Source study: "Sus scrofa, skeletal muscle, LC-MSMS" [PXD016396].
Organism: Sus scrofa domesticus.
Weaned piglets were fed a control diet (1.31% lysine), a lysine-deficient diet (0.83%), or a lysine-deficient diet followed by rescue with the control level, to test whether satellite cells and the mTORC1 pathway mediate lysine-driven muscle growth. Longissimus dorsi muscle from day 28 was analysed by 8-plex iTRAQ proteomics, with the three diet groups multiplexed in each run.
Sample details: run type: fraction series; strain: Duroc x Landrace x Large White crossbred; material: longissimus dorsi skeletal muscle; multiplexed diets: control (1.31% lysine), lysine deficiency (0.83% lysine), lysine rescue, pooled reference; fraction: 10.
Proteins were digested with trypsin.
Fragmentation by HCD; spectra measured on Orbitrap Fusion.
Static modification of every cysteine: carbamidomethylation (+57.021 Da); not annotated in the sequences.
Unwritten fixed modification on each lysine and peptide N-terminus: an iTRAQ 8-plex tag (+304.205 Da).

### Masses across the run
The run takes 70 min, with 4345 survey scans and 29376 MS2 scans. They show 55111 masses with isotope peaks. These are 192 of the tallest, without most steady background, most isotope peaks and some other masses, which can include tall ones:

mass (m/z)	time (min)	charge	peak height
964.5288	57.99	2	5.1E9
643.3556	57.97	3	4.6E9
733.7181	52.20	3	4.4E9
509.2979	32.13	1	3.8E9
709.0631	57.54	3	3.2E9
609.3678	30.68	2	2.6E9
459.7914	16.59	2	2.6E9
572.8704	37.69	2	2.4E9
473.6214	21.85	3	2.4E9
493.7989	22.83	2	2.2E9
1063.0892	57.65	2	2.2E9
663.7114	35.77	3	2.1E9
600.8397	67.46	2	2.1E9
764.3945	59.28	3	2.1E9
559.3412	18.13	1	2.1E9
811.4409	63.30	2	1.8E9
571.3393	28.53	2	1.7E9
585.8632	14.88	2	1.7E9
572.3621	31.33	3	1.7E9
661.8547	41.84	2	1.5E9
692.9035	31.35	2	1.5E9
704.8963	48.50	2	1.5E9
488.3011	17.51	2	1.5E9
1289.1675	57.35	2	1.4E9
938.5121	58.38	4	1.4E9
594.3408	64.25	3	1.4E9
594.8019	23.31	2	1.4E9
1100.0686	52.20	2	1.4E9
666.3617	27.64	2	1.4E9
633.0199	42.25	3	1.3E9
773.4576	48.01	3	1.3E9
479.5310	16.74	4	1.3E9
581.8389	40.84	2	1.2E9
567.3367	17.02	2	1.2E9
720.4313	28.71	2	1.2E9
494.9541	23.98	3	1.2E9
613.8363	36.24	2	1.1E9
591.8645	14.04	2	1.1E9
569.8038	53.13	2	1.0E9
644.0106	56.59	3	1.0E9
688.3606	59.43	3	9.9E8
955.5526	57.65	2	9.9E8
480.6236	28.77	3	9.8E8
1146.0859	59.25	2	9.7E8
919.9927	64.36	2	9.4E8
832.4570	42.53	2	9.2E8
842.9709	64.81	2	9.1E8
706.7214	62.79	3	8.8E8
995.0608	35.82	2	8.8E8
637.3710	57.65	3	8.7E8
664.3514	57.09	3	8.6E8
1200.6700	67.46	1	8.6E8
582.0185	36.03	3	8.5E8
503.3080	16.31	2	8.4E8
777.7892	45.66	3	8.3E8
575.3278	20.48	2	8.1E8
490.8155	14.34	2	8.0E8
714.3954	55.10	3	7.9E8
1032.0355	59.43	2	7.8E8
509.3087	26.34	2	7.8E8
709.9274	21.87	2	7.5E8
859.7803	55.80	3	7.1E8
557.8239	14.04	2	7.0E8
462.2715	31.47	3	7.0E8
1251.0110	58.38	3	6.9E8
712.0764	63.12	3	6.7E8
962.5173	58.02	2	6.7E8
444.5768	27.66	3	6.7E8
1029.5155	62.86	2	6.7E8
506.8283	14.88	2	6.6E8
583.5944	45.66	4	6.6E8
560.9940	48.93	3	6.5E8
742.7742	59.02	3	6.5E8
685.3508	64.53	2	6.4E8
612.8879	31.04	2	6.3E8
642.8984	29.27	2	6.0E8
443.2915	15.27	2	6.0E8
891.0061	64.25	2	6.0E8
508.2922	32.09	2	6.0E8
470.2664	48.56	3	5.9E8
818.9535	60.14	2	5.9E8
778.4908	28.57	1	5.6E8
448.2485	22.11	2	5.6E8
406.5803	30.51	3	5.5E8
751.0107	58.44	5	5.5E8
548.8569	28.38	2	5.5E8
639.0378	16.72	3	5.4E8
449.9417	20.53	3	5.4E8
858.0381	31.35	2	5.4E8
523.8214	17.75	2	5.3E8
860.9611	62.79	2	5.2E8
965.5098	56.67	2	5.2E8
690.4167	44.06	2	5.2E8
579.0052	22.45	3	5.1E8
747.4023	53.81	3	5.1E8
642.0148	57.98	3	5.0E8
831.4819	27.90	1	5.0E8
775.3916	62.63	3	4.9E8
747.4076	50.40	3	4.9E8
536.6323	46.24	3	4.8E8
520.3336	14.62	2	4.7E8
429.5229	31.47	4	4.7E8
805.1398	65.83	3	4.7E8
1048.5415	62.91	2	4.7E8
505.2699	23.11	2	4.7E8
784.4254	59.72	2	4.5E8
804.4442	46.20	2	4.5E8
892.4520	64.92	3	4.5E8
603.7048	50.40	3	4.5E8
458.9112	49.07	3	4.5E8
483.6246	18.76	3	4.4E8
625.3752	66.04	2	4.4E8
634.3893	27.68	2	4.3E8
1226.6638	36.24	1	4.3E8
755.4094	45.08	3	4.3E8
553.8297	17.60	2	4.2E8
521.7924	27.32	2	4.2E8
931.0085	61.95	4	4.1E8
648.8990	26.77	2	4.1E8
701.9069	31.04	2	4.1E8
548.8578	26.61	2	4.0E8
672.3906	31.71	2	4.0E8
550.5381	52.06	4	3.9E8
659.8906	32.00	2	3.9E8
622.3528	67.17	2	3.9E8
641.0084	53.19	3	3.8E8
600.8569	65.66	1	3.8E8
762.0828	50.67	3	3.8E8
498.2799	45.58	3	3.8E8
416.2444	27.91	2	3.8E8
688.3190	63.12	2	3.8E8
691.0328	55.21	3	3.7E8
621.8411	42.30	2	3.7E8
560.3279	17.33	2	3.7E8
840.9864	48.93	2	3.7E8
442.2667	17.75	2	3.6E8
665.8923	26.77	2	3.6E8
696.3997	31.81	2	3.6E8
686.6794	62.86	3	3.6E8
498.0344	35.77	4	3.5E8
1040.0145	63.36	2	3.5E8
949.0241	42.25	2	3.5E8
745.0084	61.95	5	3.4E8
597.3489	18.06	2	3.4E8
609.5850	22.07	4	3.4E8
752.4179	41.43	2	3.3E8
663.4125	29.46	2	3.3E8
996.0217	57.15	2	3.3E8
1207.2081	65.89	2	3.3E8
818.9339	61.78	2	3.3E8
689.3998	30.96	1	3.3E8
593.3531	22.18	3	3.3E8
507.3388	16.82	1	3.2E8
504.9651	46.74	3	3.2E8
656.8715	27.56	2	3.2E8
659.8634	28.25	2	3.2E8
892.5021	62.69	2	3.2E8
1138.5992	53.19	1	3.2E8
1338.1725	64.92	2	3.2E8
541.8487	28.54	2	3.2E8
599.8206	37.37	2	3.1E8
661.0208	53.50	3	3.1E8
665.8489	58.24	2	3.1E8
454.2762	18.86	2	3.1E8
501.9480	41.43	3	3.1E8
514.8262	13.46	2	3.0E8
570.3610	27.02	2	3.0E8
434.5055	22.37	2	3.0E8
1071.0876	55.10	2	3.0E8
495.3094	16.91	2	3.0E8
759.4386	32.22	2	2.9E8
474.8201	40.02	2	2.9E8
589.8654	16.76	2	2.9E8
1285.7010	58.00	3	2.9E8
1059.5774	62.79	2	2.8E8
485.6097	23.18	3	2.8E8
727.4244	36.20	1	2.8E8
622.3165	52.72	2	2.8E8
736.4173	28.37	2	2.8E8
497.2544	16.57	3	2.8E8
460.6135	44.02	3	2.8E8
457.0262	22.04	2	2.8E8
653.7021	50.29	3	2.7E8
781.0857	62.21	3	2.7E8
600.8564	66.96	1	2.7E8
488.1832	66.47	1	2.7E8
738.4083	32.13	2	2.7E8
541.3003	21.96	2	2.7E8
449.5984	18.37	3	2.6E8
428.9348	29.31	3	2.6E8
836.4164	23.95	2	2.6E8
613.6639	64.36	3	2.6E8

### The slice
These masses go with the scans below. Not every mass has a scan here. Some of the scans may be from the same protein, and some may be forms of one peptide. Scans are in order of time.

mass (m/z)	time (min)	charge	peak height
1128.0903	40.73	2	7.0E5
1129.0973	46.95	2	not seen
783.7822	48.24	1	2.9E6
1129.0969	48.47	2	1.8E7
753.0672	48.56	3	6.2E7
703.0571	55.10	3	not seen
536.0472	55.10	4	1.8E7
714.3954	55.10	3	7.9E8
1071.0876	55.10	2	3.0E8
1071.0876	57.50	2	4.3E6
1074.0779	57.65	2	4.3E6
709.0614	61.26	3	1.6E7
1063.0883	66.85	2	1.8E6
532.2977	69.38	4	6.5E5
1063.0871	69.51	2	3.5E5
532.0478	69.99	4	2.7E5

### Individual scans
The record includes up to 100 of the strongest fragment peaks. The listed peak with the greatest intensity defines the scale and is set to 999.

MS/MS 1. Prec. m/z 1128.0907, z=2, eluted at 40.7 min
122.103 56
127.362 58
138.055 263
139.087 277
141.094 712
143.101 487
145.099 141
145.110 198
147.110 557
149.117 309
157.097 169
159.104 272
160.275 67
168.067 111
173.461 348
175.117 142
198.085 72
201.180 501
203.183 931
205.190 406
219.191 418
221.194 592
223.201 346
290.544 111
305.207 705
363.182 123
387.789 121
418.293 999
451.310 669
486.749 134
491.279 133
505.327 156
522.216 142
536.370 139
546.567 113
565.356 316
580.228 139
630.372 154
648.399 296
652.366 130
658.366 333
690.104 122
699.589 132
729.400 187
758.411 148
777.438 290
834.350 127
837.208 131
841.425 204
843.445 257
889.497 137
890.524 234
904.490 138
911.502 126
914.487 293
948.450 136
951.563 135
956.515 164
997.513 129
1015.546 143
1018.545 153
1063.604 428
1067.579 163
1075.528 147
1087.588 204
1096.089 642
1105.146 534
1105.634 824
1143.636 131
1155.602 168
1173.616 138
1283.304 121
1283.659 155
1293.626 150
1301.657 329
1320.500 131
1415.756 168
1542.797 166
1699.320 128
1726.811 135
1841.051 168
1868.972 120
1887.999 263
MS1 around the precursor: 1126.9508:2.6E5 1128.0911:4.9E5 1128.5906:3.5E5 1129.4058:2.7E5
Candidates:
- LE[Dehydrated]EAGGATSAQIEM[Oxidation]NK (toss-up, 45%)
- LEE[Dehydrated]AGGATSAQIEM[Oxidation]NK (toss-up, 45%)
Localization is not certain.
From: Myosin-1 (MYH1, Q9TV61) (or a close relative)
Fragment assignments for the leading candidate:
| m/z | ion |
|---|---|
| 418.293 | b1 |
| 451.310 | y1 |
| 1096.089 | precursor-CH4SO++ |
| 658.366 | b3 |
| 1301.657 | b11 |
| 565.356 | y2 |
| 914.487 | b7 |
| 777.438 | y4-CH4SO |
| 843.445 | b6 |
| 841.425 | y4 |
| 729.400 | b4 |
| 1155.602 | b10-H2O |
| 1283.659 | b11-H2O |
| 630.372 | a3 |
| 1015.546 | b8 |
| 1173.616 | b10 |
| 1726.811 | y14 |
| 997.513 | b8-H2O |

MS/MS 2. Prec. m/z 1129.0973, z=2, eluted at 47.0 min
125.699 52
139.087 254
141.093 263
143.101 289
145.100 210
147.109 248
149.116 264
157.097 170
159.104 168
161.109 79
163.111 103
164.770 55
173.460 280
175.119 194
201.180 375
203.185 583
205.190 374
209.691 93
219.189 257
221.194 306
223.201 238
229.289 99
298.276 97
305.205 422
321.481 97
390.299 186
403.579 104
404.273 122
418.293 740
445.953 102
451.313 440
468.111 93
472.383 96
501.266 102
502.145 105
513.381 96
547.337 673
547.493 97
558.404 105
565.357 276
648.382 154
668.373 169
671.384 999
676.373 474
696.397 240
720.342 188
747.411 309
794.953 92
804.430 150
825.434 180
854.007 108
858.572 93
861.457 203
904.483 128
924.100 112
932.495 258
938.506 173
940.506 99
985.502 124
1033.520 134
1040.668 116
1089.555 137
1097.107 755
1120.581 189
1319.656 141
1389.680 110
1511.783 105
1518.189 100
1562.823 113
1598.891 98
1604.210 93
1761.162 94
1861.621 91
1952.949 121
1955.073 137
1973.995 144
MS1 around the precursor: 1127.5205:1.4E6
Candidates:
- LEEAGGATSAQIEMNK (near certain, 99%)
From: Myosin-1 (MYH1, Q9TV61) (or a close relative)
Fragment assignments:
| m/z | ion |
|---|---|
| 418.293 | b1 |
| 547.337 | b2 |
| 676.373 | b3 |
| 451.313 | y1 |
| 747.411 | b4 |
| 565.357 | y2 |
| 932.495 | b7 |
| 696.397 | y3 |
| 861.457 | b6 |
| 1120.581 | b9 |
| 390.299 | a1 |
| 825.434 | y4 |
| 938.506 | y5 |
| 648.382 | a3 |
| 804.430 | b5 |
| 1319.656 | b11 |
| 1033.520 | b8 |

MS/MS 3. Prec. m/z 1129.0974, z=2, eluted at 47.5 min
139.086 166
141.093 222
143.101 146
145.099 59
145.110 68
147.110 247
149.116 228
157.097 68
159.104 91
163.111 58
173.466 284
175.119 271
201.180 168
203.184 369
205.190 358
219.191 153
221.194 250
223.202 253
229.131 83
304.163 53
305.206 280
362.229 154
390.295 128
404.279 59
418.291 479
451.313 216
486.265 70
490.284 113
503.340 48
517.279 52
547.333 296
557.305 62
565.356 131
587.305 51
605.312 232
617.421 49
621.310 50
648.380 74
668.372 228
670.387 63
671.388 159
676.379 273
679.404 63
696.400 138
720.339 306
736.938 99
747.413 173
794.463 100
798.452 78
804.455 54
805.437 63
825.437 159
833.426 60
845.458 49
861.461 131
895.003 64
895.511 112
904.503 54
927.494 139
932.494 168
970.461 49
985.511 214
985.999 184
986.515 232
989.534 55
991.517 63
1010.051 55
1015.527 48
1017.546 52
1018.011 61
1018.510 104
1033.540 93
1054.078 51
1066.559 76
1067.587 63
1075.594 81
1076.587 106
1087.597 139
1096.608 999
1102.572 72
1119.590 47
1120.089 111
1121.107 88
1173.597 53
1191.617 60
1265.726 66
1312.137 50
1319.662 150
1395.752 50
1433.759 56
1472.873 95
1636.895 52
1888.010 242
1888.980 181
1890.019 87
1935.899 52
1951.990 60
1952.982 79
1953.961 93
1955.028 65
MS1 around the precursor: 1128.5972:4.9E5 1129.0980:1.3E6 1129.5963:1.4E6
The same precursor as scan 2. Shared peaks include that scan's b6, b7, b8, b11, y1, y2, y3 and y4.
Candidates:
- LEEAGGATSAQIEMNK (near certain, 99%)
From: Myosin-1 (MYH1, Q9TV61) (or a close relative)
Fragment assignments:
| m/z | ion |
|---|---|
| 418.291 | b1 |
| 547.333 | b2 |
| 676.379 | b3 |
| 451.313 | y1 |
| 747.413 | b4 |
| 932.494 | b7 |
| 825.437 | y4 |
| 1319.662 | b11 |
| 696.400 | y3 |
| 565.356 | y2 |
| 861.461 | b6 |
| 390.295 | a1 |
| 1120.089 | precursor-H2O++ |
| 1033.540 | b8 |
| 1066.559 | y6 |
| 648.380 | a3 |
| 1102.572 | b9-H2O |
| 1191.617 | b10 |
| 904.503 | a7 |
| 1173.597 | b10-H2O |
| 1015.527 | b8-H2O |
| 1119.590 | y7-H2O |

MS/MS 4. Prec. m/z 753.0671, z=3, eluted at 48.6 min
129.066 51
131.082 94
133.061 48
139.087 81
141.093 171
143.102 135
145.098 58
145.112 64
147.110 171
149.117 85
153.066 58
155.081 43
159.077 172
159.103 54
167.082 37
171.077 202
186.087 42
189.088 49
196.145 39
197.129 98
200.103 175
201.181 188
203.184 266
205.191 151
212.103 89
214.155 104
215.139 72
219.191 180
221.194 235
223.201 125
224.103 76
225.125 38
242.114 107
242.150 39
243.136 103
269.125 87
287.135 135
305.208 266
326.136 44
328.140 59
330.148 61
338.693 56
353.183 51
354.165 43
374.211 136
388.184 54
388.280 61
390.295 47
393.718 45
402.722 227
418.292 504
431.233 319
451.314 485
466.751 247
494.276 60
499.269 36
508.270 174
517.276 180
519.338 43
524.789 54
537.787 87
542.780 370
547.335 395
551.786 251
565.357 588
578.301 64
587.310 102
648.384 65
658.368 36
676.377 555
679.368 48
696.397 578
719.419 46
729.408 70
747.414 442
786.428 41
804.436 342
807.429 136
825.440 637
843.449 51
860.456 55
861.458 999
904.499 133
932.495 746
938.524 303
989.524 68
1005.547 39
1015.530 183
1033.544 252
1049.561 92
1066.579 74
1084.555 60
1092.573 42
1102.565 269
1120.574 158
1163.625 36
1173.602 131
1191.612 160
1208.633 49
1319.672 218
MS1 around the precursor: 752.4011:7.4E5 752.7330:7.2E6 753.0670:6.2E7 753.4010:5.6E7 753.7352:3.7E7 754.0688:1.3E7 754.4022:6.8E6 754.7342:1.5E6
Same neutral mass as scan 2, in a different charge state, but 2 min later. The peaks in common include that scan's b7, b9, b11, y1, y2, y3, y4 and y5.
Candidates:
- LEEAGGATSAQIEMNK (near certain, 99%)
From: Myosin-1 (MYH1, Q9TV61) (or a close relative)
Fragment assignments:
| m/z | ion |
|---|---|
| 861.458 | b6 |
| 932.495 | b7 |
| 825.440 | y4 |
| 565.357 | y2 |
| 696.397 | y3 |
| 676.377 | b3 |
| 418.292 | b1 |
| 451.314 | y1 |
| 747.414 | b4 |
| 547.335 | b2 |
| 804.436 | b5 |
| 938.524 | y5 |
| 1102.565 | b9-H2O |
| 1033.544 | b8 |
| 1319.672 | b11 |
| 171.077 | internal-TS-H2O |
| 1015.530 | b8-H2O |
| 200.103 | internal-AQ |
| 159.077 | internal-SA |
| 1191.612 | b10 |
| 1120.574 | b9 |
| 807.429 | y4-H2O |
| 287.135 | internal-SAQ |
| 904.499 | a7 |
| 1173.602 | b10-H2O |
| 214.155 | internal-QI-CO |
| 131.082 | internal-SA-CO |
| 1049.561 | y6-NH3 |
| 269.125 | internal-SAQ-H2O |
| 1066.579 | y6 |
| 729.408 | b4-H2O |
| 648.384 | a3 |
| 524.789 | y6-H2O++ |
| 843.449 | b6-H2O |
| 129.066 | internal-AG |
| 189.088 | internal-TS |
| 679.368 | y3-NH3 |
| 390.295 | a1 |
| 719.419 | a4 |
| 519.338 | a2 |
| 186.087 | internal-AGG |
| 1092.573 | a9 |
| 786.428 | b5-H2O |
| 242.150 | internal-QI |
| 1005.547 | a8 |
| 658.368 | b3-H2O |

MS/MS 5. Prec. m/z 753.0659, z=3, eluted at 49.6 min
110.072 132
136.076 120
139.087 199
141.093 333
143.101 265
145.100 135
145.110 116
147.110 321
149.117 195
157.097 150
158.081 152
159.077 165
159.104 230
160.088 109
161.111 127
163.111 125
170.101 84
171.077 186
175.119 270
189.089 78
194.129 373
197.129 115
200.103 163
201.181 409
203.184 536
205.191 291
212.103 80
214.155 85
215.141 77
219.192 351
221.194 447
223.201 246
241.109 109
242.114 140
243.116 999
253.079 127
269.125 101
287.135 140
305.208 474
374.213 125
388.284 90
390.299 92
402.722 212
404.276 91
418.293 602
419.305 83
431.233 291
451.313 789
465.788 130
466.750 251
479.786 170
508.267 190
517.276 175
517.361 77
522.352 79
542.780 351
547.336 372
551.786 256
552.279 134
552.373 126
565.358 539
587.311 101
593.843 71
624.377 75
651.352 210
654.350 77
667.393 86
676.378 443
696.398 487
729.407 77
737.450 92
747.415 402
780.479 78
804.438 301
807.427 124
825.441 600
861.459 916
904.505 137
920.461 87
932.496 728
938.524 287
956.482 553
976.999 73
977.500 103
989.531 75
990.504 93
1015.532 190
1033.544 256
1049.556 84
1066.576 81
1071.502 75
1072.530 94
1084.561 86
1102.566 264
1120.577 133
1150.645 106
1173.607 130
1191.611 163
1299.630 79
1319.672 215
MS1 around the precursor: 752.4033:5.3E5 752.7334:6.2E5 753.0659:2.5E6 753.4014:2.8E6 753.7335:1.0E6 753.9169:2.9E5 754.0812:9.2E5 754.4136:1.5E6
Same precursor as scan 4. Recurring here: scan 4's b10, b11, y1, y2, y3, y4, y5 and y6.
Candidates:
- LEEAGGATSAQIEMNK (near certain, 99%)
From: Myosin-1 (MYH1, Q9TV61) (or a close relative)
Fragment assignments:
| m/z | ion |
|---|---|
| 861.459 | b6 |
| 451.313 | y1 |
| 932.496 | b7 |
| 418.293 | b1 |
| 825.441 | y4 |
| 565.358 | y2 |
| 696.398 | y3 |
| 676.378 | b3 |
| 747.415 | b4 |
| 547.336 | b2 |
| 804.438 | b5 |
| 938.524 | y5 |
| 1102.566 | b9-H2O |
| 1033.544 | b8 |
| 1319.672 | b11 |
| 1015.532 | b8-H2O |
| 1191.611 | b10 |
| 287.135 | internal-SAQ |
| 904.505 | a7 |
| 1120.577 | b9 |
| 1173.607 | b10-H2O |
| 807.427 | y4-H2O |
| 269.125 | internal-SAQ-H2O |
| 390.299 | a1 |
| 920.461 | y15++ |
| 1049.556 | y6-NH3 |
| 1066.576 | y6 |
| 729.407 | b4-H2O |
| 654.350 | y9-H2O++ |

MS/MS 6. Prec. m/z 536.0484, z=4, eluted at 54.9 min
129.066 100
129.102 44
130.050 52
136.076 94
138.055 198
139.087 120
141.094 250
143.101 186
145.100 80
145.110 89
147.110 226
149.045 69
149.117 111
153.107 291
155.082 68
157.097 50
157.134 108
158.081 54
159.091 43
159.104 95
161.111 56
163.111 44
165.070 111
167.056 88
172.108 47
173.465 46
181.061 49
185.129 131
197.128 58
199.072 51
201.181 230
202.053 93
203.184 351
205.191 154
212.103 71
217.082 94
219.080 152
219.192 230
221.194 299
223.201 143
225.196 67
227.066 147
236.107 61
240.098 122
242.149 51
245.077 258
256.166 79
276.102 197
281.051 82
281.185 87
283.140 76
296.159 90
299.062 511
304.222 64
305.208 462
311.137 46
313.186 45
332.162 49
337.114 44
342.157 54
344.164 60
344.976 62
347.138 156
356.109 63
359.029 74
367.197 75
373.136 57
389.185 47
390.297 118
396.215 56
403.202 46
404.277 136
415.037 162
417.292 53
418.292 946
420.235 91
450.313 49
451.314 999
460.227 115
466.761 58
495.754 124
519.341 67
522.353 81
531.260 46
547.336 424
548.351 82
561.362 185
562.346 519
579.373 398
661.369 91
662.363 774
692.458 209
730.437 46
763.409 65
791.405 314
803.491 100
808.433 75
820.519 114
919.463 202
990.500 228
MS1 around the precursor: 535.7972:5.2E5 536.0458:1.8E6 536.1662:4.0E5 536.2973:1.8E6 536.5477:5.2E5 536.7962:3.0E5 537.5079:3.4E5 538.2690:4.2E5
Candidates:
- IEDEQALAM[Oxidation]QLQK (near certain, 99%)
From: Myosin-1 (MYH1, Q9TV61) (or a close relative)
Fragment assignments:
| m/z | ion |
|---|---|
| 451.314 | y1 |
| 418.292 | b1 |
| 662.363 | b3 |
| 562.346 | y2-NH3 |
| 547.336 | b2 |
| 579.373 | y2 |
| 791.405 | b4 |
| 990.500 | b6 |
| 692.458 | y3 |
| 919.463 | b5 |
| 561.362 | y2-H2O |
| 347.138 | internal-AM[Oxidation]Q |
| 390.297 | a1 |
| 820.519 | y4 |
| 803.491 | y4-NH3 |
| 256.166 | internal-ALA |
| 519.341 | a2 |
| 763.409 | a4 |
| 373.136 | internal-DEQ |
| 332.162 | internal-LAM[Oxidation] |
| 389.185 | internal-M[Oxidation]QL |
| 403.202 | internal-ALAM[Oxidation] |
| 313.186 | internal-QAL |

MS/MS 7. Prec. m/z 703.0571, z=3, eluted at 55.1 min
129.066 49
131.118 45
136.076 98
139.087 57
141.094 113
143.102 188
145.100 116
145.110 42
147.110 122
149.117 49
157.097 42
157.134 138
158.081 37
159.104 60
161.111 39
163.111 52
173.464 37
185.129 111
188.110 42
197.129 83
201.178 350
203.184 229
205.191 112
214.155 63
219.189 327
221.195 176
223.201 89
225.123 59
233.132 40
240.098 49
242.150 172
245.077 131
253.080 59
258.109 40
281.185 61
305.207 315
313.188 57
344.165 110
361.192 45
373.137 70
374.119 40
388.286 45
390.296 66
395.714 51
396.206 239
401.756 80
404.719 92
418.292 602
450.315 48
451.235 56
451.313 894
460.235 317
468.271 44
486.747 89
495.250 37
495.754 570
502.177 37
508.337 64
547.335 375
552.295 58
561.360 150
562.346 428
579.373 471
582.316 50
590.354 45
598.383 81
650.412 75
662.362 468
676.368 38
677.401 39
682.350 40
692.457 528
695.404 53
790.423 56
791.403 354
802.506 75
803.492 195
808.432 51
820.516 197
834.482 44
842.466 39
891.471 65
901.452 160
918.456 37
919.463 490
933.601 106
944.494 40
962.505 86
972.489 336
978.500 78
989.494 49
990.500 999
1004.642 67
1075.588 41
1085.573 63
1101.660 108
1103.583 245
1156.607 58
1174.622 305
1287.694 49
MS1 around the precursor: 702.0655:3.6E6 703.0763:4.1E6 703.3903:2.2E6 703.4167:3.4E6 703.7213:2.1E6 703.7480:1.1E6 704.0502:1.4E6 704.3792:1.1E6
Candidates: unknown

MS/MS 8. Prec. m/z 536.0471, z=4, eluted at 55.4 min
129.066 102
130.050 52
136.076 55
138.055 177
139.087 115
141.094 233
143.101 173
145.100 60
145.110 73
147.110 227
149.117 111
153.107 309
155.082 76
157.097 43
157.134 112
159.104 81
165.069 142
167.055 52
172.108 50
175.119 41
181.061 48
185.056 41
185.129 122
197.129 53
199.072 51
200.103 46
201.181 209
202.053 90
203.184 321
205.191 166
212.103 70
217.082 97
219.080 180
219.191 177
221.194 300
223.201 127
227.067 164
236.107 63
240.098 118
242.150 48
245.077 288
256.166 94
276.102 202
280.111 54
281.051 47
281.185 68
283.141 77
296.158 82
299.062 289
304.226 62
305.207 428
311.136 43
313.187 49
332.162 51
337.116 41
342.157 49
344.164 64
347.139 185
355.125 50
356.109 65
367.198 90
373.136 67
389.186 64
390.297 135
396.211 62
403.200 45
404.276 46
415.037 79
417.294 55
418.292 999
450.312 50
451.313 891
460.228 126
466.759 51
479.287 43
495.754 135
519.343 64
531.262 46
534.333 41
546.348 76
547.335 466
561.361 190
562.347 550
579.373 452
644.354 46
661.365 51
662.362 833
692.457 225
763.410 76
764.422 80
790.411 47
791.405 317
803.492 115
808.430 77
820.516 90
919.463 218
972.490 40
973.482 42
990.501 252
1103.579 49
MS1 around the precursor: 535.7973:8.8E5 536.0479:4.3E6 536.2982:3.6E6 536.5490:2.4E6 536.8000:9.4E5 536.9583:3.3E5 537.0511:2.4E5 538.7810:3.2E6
The same precursor as scan 6. Shared peaks include that scan's b3, b4, b5, b6, y1, y2, y3 and y4.
Candidates:
- IEDEQALAM[Oxidation]QLQK (near certain, 99%)
From: Myosin-1 (MYH1, Q9TV61) (or a close relative)
Fragment assignments:
| m/z | ion |
|---|---|
| 418.292 | b1 |
| 451.313 | y1 |
| 662.362 | b3 |
| 562.347 | y2-NH3 |
| 547.335 | b2 |
| 579.373 | y2 |
| 791.405 | b4 |
| 245.077 | internal-ED |
| 990.501 | b6 |
| 692.457 | y3 |
| 919.463 | b5 |
| 276.102 | internal-M[Oxidation]Q |
| 561.361 | y2-H2O |
| 347.139 | internal-AM[Oxidation]Q |
| 219.080 | internal-AM[Oxidation] |
| 227.067 | internal-ED-H2O |
| 390.297 | a1 |
| 185.129 | internal-AL |
| 803.492 | y4-NH3 |
| 157.134 | internal-AL-CO |
| 217.082 | internal-ED-CO |
| 256.166 | internal-ALA |
| 820.516 | y4 |
| 763.410 | a4 |
| 373.136 | internal-DEQ |
| 519.343 | a2 |
| 389.186 | internal-M[Oxidation]QL |
| 332.162 | internal-LAM[Oxidation] |
| 172.108 | internal-QA-CO |
| 355.125 | internal-DEQ-H2O |
| 313.187 | internal-QAL |
| 1103.579 | b7 |
| 242.150 | internal-QL |
| 200.103 | internal-QA |
| 644.354 | b3-H2O |
| 403.200 | internal-ALAM[Oxidation] |
| 972.490 | b6-H2O |

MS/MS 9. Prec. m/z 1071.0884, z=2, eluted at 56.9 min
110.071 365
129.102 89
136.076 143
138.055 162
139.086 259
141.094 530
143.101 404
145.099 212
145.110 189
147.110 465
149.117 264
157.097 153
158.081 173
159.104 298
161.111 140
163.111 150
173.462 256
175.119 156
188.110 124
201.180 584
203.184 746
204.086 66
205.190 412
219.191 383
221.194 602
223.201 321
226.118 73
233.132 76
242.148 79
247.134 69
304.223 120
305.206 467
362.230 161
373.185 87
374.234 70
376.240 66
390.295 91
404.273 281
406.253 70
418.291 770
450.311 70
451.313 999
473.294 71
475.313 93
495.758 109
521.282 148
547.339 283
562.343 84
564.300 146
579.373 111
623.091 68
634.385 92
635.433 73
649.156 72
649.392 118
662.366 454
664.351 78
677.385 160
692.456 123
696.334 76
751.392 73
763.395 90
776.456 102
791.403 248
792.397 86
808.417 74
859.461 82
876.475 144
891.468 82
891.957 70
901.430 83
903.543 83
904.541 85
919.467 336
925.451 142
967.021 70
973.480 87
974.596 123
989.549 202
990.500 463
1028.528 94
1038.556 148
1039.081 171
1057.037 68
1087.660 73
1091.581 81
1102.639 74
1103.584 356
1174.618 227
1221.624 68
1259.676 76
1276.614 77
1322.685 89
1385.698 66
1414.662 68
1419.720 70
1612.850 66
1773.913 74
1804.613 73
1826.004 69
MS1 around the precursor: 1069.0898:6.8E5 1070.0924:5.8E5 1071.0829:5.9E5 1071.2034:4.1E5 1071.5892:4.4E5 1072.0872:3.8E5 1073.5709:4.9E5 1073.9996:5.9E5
The same neutral mass as scan 6, at another charge, but 2 min later. The peaks in common include scan 6's b2, b3, b4, b5, b6, y1, y2 and y3.
Candidates:
- IEDEQALAM[Oxidation]QLQK (near certain, 99%)
From: Myosin-1 (MYH1, Q9TV61) (or a close relative)
Fragment assignments:
| m/z | ion |
|---|---|
| 451.313 | y1 |
| 418.291 | b1 |
| 990.500 | b6 |
| 662.366 | b3 |
| 1103.584 | b7 |
| 919.467 | b5 |
| 547.339 | b2 |
| 791.403 | b4 |
| 1174.618 | b8 |
| 1039.081 | precursor-CH4SO++ |
| 692.456 | y3 |
| 579.373 | y2 |
| 390.295 | a1 |
| 973.480 | b6-NH3 |
| 562.343 | y2-NH3 |
| 891.468 | a5 |

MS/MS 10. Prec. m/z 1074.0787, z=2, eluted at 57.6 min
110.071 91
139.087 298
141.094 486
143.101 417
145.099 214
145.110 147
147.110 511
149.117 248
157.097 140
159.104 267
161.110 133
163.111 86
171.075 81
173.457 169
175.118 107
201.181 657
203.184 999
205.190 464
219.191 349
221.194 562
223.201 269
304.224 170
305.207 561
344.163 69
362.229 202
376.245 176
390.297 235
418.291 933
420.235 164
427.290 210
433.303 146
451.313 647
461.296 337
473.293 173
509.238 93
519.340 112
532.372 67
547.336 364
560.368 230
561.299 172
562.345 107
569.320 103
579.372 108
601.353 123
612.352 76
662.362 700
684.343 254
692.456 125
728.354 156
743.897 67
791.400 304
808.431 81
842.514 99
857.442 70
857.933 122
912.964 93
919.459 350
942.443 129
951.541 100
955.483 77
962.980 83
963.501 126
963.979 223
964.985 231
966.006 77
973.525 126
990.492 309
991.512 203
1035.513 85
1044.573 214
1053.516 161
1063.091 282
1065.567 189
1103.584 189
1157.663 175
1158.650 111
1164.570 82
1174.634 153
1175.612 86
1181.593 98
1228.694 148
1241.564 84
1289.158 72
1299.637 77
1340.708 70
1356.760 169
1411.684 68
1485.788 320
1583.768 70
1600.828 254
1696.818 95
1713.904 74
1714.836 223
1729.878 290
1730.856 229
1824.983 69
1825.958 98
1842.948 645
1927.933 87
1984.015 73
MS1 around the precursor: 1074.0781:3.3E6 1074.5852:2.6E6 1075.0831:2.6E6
Candidates: none found

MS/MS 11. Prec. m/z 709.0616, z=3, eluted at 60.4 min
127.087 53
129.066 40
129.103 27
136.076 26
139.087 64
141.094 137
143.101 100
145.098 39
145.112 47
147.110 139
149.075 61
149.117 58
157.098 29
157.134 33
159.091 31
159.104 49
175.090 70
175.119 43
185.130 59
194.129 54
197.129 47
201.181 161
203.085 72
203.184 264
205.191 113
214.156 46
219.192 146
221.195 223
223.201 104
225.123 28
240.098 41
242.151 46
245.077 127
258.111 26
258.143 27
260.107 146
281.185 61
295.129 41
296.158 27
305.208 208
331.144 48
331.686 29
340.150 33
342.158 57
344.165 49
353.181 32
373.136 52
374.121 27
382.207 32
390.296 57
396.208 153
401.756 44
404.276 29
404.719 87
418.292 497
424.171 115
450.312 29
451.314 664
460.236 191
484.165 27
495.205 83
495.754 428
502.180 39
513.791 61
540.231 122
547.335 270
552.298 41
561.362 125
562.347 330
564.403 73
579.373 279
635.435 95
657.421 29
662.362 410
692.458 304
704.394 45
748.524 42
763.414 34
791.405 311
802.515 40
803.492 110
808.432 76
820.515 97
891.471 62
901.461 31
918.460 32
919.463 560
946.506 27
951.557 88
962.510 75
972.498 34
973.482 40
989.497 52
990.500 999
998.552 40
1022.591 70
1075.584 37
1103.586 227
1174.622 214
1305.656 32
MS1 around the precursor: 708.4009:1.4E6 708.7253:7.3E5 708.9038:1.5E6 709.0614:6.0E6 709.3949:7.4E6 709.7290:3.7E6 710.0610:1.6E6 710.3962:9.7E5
Against scan 8, this peptide measures about 16.00 Da lighter. Recurring here: that scan's b4, b5, b6, b7, y1, y2, y3 and y4.
Candidates:
- IEDEQALAMQLQK (near certain, 99%)
From: Myosin-1 (MYH1, Q9TV61) (or a close relative)
Fragment assignments:
| m/z | ion |
|---|---|
| 990.500 | b6 |
| 451.314 | y1 |
| 919.463 | b5 |
| 418.292 | b1 |
| 662.362 | b3 |
| 562.347 | y2-NH3 |
| 791.405 | b4 |
| 692.458 | y3 |
| 579.373 | y2 |
| 547.335 | b2 |
| 1103.586 | b7 |
| 1174.622 | b8 |
| 260.107 | internal-MQ |
| 245.077 | internal-ED |
| 561.362 | y2-H2O |
| 803.492 | y4-NH3 |
| 820.515 | y4 |
| 951.557 | y5 |
| 962.510 | a6 |
| 203.085 | internal-AM |
| 1022.591 | y6 |
| 175.090 | internal-AM-CO |
| 891.471 | a5 |
| 390.296 | a1 |
| 373.136 | internal-DEQ |
| 331.144 | internal-AMQ |
| 214.156 | internal-QL-CO |
| 242.151 | internal-QL |
| 1075.584 | a7 |
| 763.414 | a4 |
| 1305.656 | b9 |
| 901.461 | b5-H2O |

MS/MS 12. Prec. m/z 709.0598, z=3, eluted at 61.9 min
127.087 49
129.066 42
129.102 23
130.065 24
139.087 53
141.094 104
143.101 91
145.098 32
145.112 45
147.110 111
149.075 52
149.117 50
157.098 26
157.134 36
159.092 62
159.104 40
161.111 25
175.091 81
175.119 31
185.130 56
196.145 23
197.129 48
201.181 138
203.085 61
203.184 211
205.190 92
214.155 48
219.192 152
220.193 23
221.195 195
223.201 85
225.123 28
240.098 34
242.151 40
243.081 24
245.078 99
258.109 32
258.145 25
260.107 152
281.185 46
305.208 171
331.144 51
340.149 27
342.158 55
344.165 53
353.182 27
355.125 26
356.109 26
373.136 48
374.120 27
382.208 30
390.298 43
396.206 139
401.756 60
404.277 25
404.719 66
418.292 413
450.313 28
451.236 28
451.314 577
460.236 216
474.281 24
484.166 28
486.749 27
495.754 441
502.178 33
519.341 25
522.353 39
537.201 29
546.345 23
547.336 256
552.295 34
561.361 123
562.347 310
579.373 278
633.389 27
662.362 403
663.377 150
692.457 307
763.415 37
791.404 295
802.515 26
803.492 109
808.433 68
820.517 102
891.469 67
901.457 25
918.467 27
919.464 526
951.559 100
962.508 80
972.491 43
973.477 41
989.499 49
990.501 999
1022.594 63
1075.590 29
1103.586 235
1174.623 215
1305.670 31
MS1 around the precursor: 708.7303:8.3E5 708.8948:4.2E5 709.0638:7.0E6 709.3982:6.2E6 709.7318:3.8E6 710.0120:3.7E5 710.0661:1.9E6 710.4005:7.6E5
The same precursor as scan 11. Shared peaks include that scan's b8, b9, y1, y2, y3, y4, y5 and y6.
Candidates:
- IEDEQALAMQLQK (near certain, 99%)
From: Myosin-1 (MYH1, Q9TV61) (or a close relative)
Fragment assignments:
| m/z | ion |
|---|---|
| 990.501 | b6 |
| 451.314 | y1 |
| 919.464 | b5 |
| 418.292 | b1 |
| 662.362 | b3 |
| 562.347 | y2-NH3 |
| 692.457 | y3 |
| 791.404 | b4 |
| 579.373 | y2 |
| 547.336 | b2 |
| 1103.586 | b7 |
| 1174.623 | b8 |
| 260.107 | internal-MQ |
| 561.361 | y2-H2O |
| 803.492 | y4-NH3 |
| 820.517 | y4 |
| 951.559 | y5 |
| 245.078 | internal-ED |
| 175.091 | internal-AM-CO |
| 962.508 | a6 |
| 891.469 | a5 |
| 1022.594 | y6 |
| 203.085 | internal-AM |
| 185.130 | internal-AL |
| 331.144 | internal-AMQ |
| 214.155 | internal-QL-CO |
| 373.136 | internal-DEQ |
| 390.298 | a1 |
| 972.491 | b6-H2O |
| 973.477 | b6-NH3 |
| 242.151 | internal-QL |
| 763.415 | a4 |
| 157.134 | internal-AL-CO |
| 240.098 | internal-EQ-H2O |
| 502.178 | internal-EDEQ |
| 258.109 | internal-EQ |
| 1305.670 | b9 |
| 1075.590 | a7 |
| 374.120 | internal-EDE |
| 355.125 | internal-DEQ-H2O |
| 356.109 | internal-EDE-H2O |
| 901.457 | b5-H2O |
| 519.341 | a2 |

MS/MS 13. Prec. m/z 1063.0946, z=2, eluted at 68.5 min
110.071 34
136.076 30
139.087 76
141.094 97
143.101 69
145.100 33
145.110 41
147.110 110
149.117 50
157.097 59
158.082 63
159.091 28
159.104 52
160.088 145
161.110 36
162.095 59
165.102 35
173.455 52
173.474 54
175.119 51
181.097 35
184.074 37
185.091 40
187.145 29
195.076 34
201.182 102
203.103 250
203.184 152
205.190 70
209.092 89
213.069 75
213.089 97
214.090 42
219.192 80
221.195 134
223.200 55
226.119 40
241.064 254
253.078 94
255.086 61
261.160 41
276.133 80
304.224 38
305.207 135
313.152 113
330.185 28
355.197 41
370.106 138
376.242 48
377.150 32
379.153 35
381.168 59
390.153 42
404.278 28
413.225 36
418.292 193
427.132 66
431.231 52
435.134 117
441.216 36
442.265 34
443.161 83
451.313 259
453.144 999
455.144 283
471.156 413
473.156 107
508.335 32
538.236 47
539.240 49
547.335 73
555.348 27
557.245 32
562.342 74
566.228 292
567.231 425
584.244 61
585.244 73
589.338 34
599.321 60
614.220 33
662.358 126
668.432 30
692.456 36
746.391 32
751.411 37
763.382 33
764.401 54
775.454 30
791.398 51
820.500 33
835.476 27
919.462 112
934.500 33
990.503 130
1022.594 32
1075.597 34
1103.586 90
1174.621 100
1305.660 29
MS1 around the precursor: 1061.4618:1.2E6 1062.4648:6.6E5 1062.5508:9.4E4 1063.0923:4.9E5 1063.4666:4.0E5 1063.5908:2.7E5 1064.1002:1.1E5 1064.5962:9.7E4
The same neutral mass as scan 11, in a different charge state, but 8 min later. Shared peaks include that scan's b6, b7, b8, b9, y1, y3, y4 and y6.
Candidates:
- IEDEQALAMQLQK (very likely, 90%)
From: Myosin-1 (MYH1, Q9TV61) (or a close relative)
Fragment assignments:
| m/z | ion |
|---|---|
| 451.313 | y1 |
| 418.292 | b1 |
| 990.503 | b6 |
| 662.358 | b3 |
| 919.462 | b5 |
| 1174.621 | b8 |
| 1103.586 | b7 |
| 562.342 | y2-NH3 |
| 547.335 | b2 |
| 791.398 | b4 |
| 692.456 | y3 |
| 820.500 | y4 |
| 1022.594 | y6 |
| 1305.660 | b9 |

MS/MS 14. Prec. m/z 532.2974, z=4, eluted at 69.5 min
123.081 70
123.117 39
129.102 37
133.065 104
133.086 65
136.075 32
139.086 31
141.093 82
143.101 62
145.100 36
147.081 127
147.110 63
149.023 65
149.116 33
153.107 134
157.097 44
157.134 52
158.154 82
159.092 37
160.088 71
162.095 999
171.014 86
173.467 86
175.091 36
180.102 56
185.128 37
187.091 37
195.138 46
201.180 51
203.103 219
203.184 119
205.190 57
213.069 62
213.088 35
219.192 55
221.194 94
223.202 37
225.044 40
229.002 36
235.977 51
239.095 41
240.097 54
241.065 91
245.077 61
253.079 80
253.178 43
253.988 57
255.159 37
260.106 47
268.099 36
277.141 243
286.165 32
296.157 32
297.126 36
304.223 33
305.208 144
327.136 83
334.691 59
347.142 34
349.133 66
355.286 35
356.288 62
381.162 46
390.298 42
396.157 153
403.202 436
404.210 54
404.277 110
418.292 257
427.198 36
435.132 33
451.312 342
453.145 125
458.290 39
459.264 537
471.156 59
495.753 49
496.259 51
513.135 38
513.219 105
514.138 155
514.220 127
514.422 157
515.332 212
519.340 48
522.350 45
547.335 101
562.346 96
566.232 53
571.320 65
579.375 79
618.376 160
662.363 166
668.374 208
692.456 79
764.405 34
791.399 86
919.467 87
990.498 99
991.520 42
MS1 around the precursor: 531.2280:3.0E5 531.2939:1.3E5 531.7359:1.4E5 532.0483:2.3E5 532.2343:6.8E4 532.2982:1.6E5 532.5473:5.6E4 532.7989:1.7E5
Candidates:
- IEDEQALAMQLQK isolated at M+1 (very likely, 95%)
From: Myosin-1 (MYH1, Q9TV61) (or a close relative)
Fragment assignments:
| m/z | ion |
|---|---|
| 451.312 | y1 |
| 418.292 | b1 |
| 662.363 | b3 |
| 547.335 | b2 |
| 990.498 | b6 |
| 562.346 | y2-NH3 |
| 919.467 | b5 |
| 791.399 | b4 |
| 692.456 | y3 |
| 579.375 | y2 |
| 519.340 | a2 |
| 390.298 | a1 |

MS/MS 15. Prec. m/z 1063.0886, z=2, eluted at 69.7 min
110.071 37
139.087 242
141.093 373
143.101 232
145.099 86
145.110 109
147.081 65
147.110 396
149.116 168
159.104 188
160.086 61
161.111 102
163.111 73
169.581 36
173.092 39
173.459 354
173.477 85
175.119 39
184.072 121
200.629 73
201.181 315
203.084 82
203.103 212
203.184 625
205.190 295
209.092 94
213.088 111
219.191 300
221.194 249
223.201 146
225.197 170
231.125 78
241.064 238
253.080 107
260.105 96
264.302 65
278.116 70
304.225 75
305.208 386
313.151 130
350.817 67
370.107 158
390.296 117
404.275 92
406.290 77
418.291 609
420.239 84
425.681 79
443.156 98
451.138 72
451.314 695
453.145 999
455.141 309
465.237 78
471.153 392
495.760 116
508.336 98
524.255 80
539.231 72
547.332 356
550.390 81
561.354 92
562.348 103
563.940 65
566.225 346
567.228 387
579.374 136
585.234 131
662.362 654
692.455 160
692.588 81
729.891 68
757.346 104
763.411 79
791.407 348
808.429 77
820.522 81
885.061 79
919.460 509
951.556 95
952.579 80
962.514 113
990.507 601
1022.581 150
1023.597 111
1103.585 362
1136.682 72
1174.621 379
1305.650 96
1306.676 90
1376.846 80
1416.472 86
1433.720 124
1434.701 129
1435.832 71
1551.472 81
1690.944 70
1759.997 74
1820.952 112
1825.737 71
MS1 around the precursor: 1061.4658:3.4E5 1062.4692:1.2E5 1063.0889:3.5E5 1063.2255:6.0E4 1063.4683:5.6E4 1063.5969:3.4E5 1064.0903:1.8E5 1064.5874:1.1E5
The same neutral mass as scan 11, at another charge, but 9 min later. Shared peaks include that scan's b8, b9, y1, y2, y3, y4, y5 and y6.
Candidates:
- IEDEQALAMQLQK (near certain, 99%)
From: Myosin-1 (MYH1, Q9TV61) (or a close relative)
Fragment assignments:
| m/z | ion |
|---|---|
| 451.314 | y1 |
| 662.362 | b3 |
| 418.291 | b1 |
| 990.507 | b6 |
| 919.460 | b5 |
| 305.208 | cleaved tag |
| 1174.621 | b8 |
| 1103.585 | b7 |
| 547.332 | b2 |
| 791.407 | b4 |
| 692.455 | y3 |
| 1022.581 | y6 |
| 579.374 | y2 |
| 1433.720 | b10 |
| 390.296 | a1 |
| 562.348 | y2-NH3 |
| 1305.650 | b9 |
| 951.556 | y5 |
| 820.522 | y4 |
| 763.411 | a4 |

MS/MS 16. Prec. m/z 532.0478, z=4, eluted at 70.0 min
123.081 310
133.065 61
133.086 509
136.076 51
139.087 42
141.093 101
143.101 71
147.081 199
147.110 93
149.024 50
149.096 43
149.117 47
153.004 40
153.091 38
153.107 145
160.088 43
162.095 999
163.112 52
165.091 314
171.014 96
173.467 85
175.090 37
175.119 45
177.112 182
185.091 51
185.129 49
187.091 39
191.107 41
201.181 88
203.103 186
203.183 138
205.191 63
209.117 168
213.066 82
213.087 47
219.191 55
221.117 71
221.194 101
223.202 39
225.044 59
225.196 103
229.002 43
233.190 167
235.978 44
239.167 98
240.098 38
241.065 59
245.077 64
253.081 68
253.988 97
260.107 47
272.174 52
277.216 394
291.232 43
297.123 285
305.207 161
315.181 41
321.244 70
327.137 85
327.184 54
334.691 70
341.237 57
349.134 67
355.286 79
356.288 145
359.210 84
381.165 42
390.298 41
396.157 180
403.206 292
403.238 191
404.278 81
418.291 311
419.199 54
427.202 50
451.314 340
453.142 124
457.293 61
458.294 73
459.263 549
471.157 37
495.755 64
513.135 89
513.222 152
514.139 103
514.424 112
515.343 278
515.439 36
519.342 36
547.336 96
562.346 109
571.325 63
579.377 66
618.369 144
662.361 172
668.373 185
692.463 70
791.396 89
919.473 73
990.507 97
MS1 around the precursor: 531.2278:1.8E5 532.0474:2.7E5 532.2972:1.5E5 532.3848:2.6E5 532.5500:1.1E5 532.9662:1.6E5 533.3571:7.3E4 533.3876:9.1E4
Same neutral mass as scan 15, at another charge and at about the same time. The peaks in common include scan 15's b2, b3, b4, b5, b6, y1, y2 and y3.
Candidates:
- IEDEQALAMQLQK (very likely, 90%)
From: Myosin-1 (MYH1, Q9TV61) (or a close relative)
Fragment assignments:
| m/z | ion |
|---|---|
| 451.314 | y1 |
| 418.291 | b1 |
| 662.361 | b3 |
| 562.346 | y2-NH3 |
| 990.507 | b6 |
| 547.336 | b2 |
| 791.396 | b4 |
| 919.473 | b5 |
| 692.463 | y3 |
| 579.377 | y2 |
| 390.298 | a1 |
| 519.342 | a2 |

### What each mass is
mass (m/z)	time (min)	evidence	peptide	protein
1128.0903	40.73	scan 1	LE[Dehydrated]EAGGATSAQIEM[Oxidation]NK (site uncertain)	MYH1 (or a close relative)
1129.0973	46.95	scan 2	LEEAGGATSAQIEMNK	MYH1 (or a close relative)
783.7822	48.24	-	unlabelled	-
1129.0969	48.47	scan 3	LEEAGGATSAQIEMNK	MYH1 (or a close relative)
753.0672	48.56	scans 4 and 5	LEEAGGATSAQIEMNK	MYH1 (or a close relative)
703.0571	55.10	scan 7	unlabelled	-
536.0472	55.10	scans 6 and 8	IEDEQALAM[Oxidation]QLQK	MYH1 (or a close relative)
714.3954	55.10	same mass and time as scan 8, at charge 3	IEDEQALAM[Oxidation]QLQK	MYH1 (or a close relative)
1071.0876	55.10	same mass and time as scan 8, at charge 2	IEDEQALAM[Oxidation]QLQK	MYH1 (or a close relative)
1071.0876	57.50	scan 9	IEDEQALAM[Oxidation]QLQK	MYH1 (or a close relative)
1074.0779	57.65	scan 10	unlabelled	-
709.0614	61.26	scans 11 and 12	IEDEQALAMQLQK	MYH1 (or a close relative)
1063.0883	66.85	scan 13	IEDEQALAMQLQK	MYH1 (or a close relative)
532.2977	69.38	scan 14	IEDEQALAMQLQK isolated at M+1	MYH1 (or a close relative)
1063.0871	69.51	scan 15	IEDEQALAMQLQK	MYH1 (or a close relative)
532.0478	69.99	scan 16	IEDEQALAMQLQK	MYH1 (or a close relative)

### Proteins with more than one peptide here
- Scans 1, 2, 3, 4, 5, 6, 8, 9, 11, 12, 13, 14, 15 and 16: 2 peptides of Myosin-1 (MYH1, Q9TV61). These scans cover residues 1098-1110 and 1154-1169 of its 1939 residues. Each could also come from a close relative.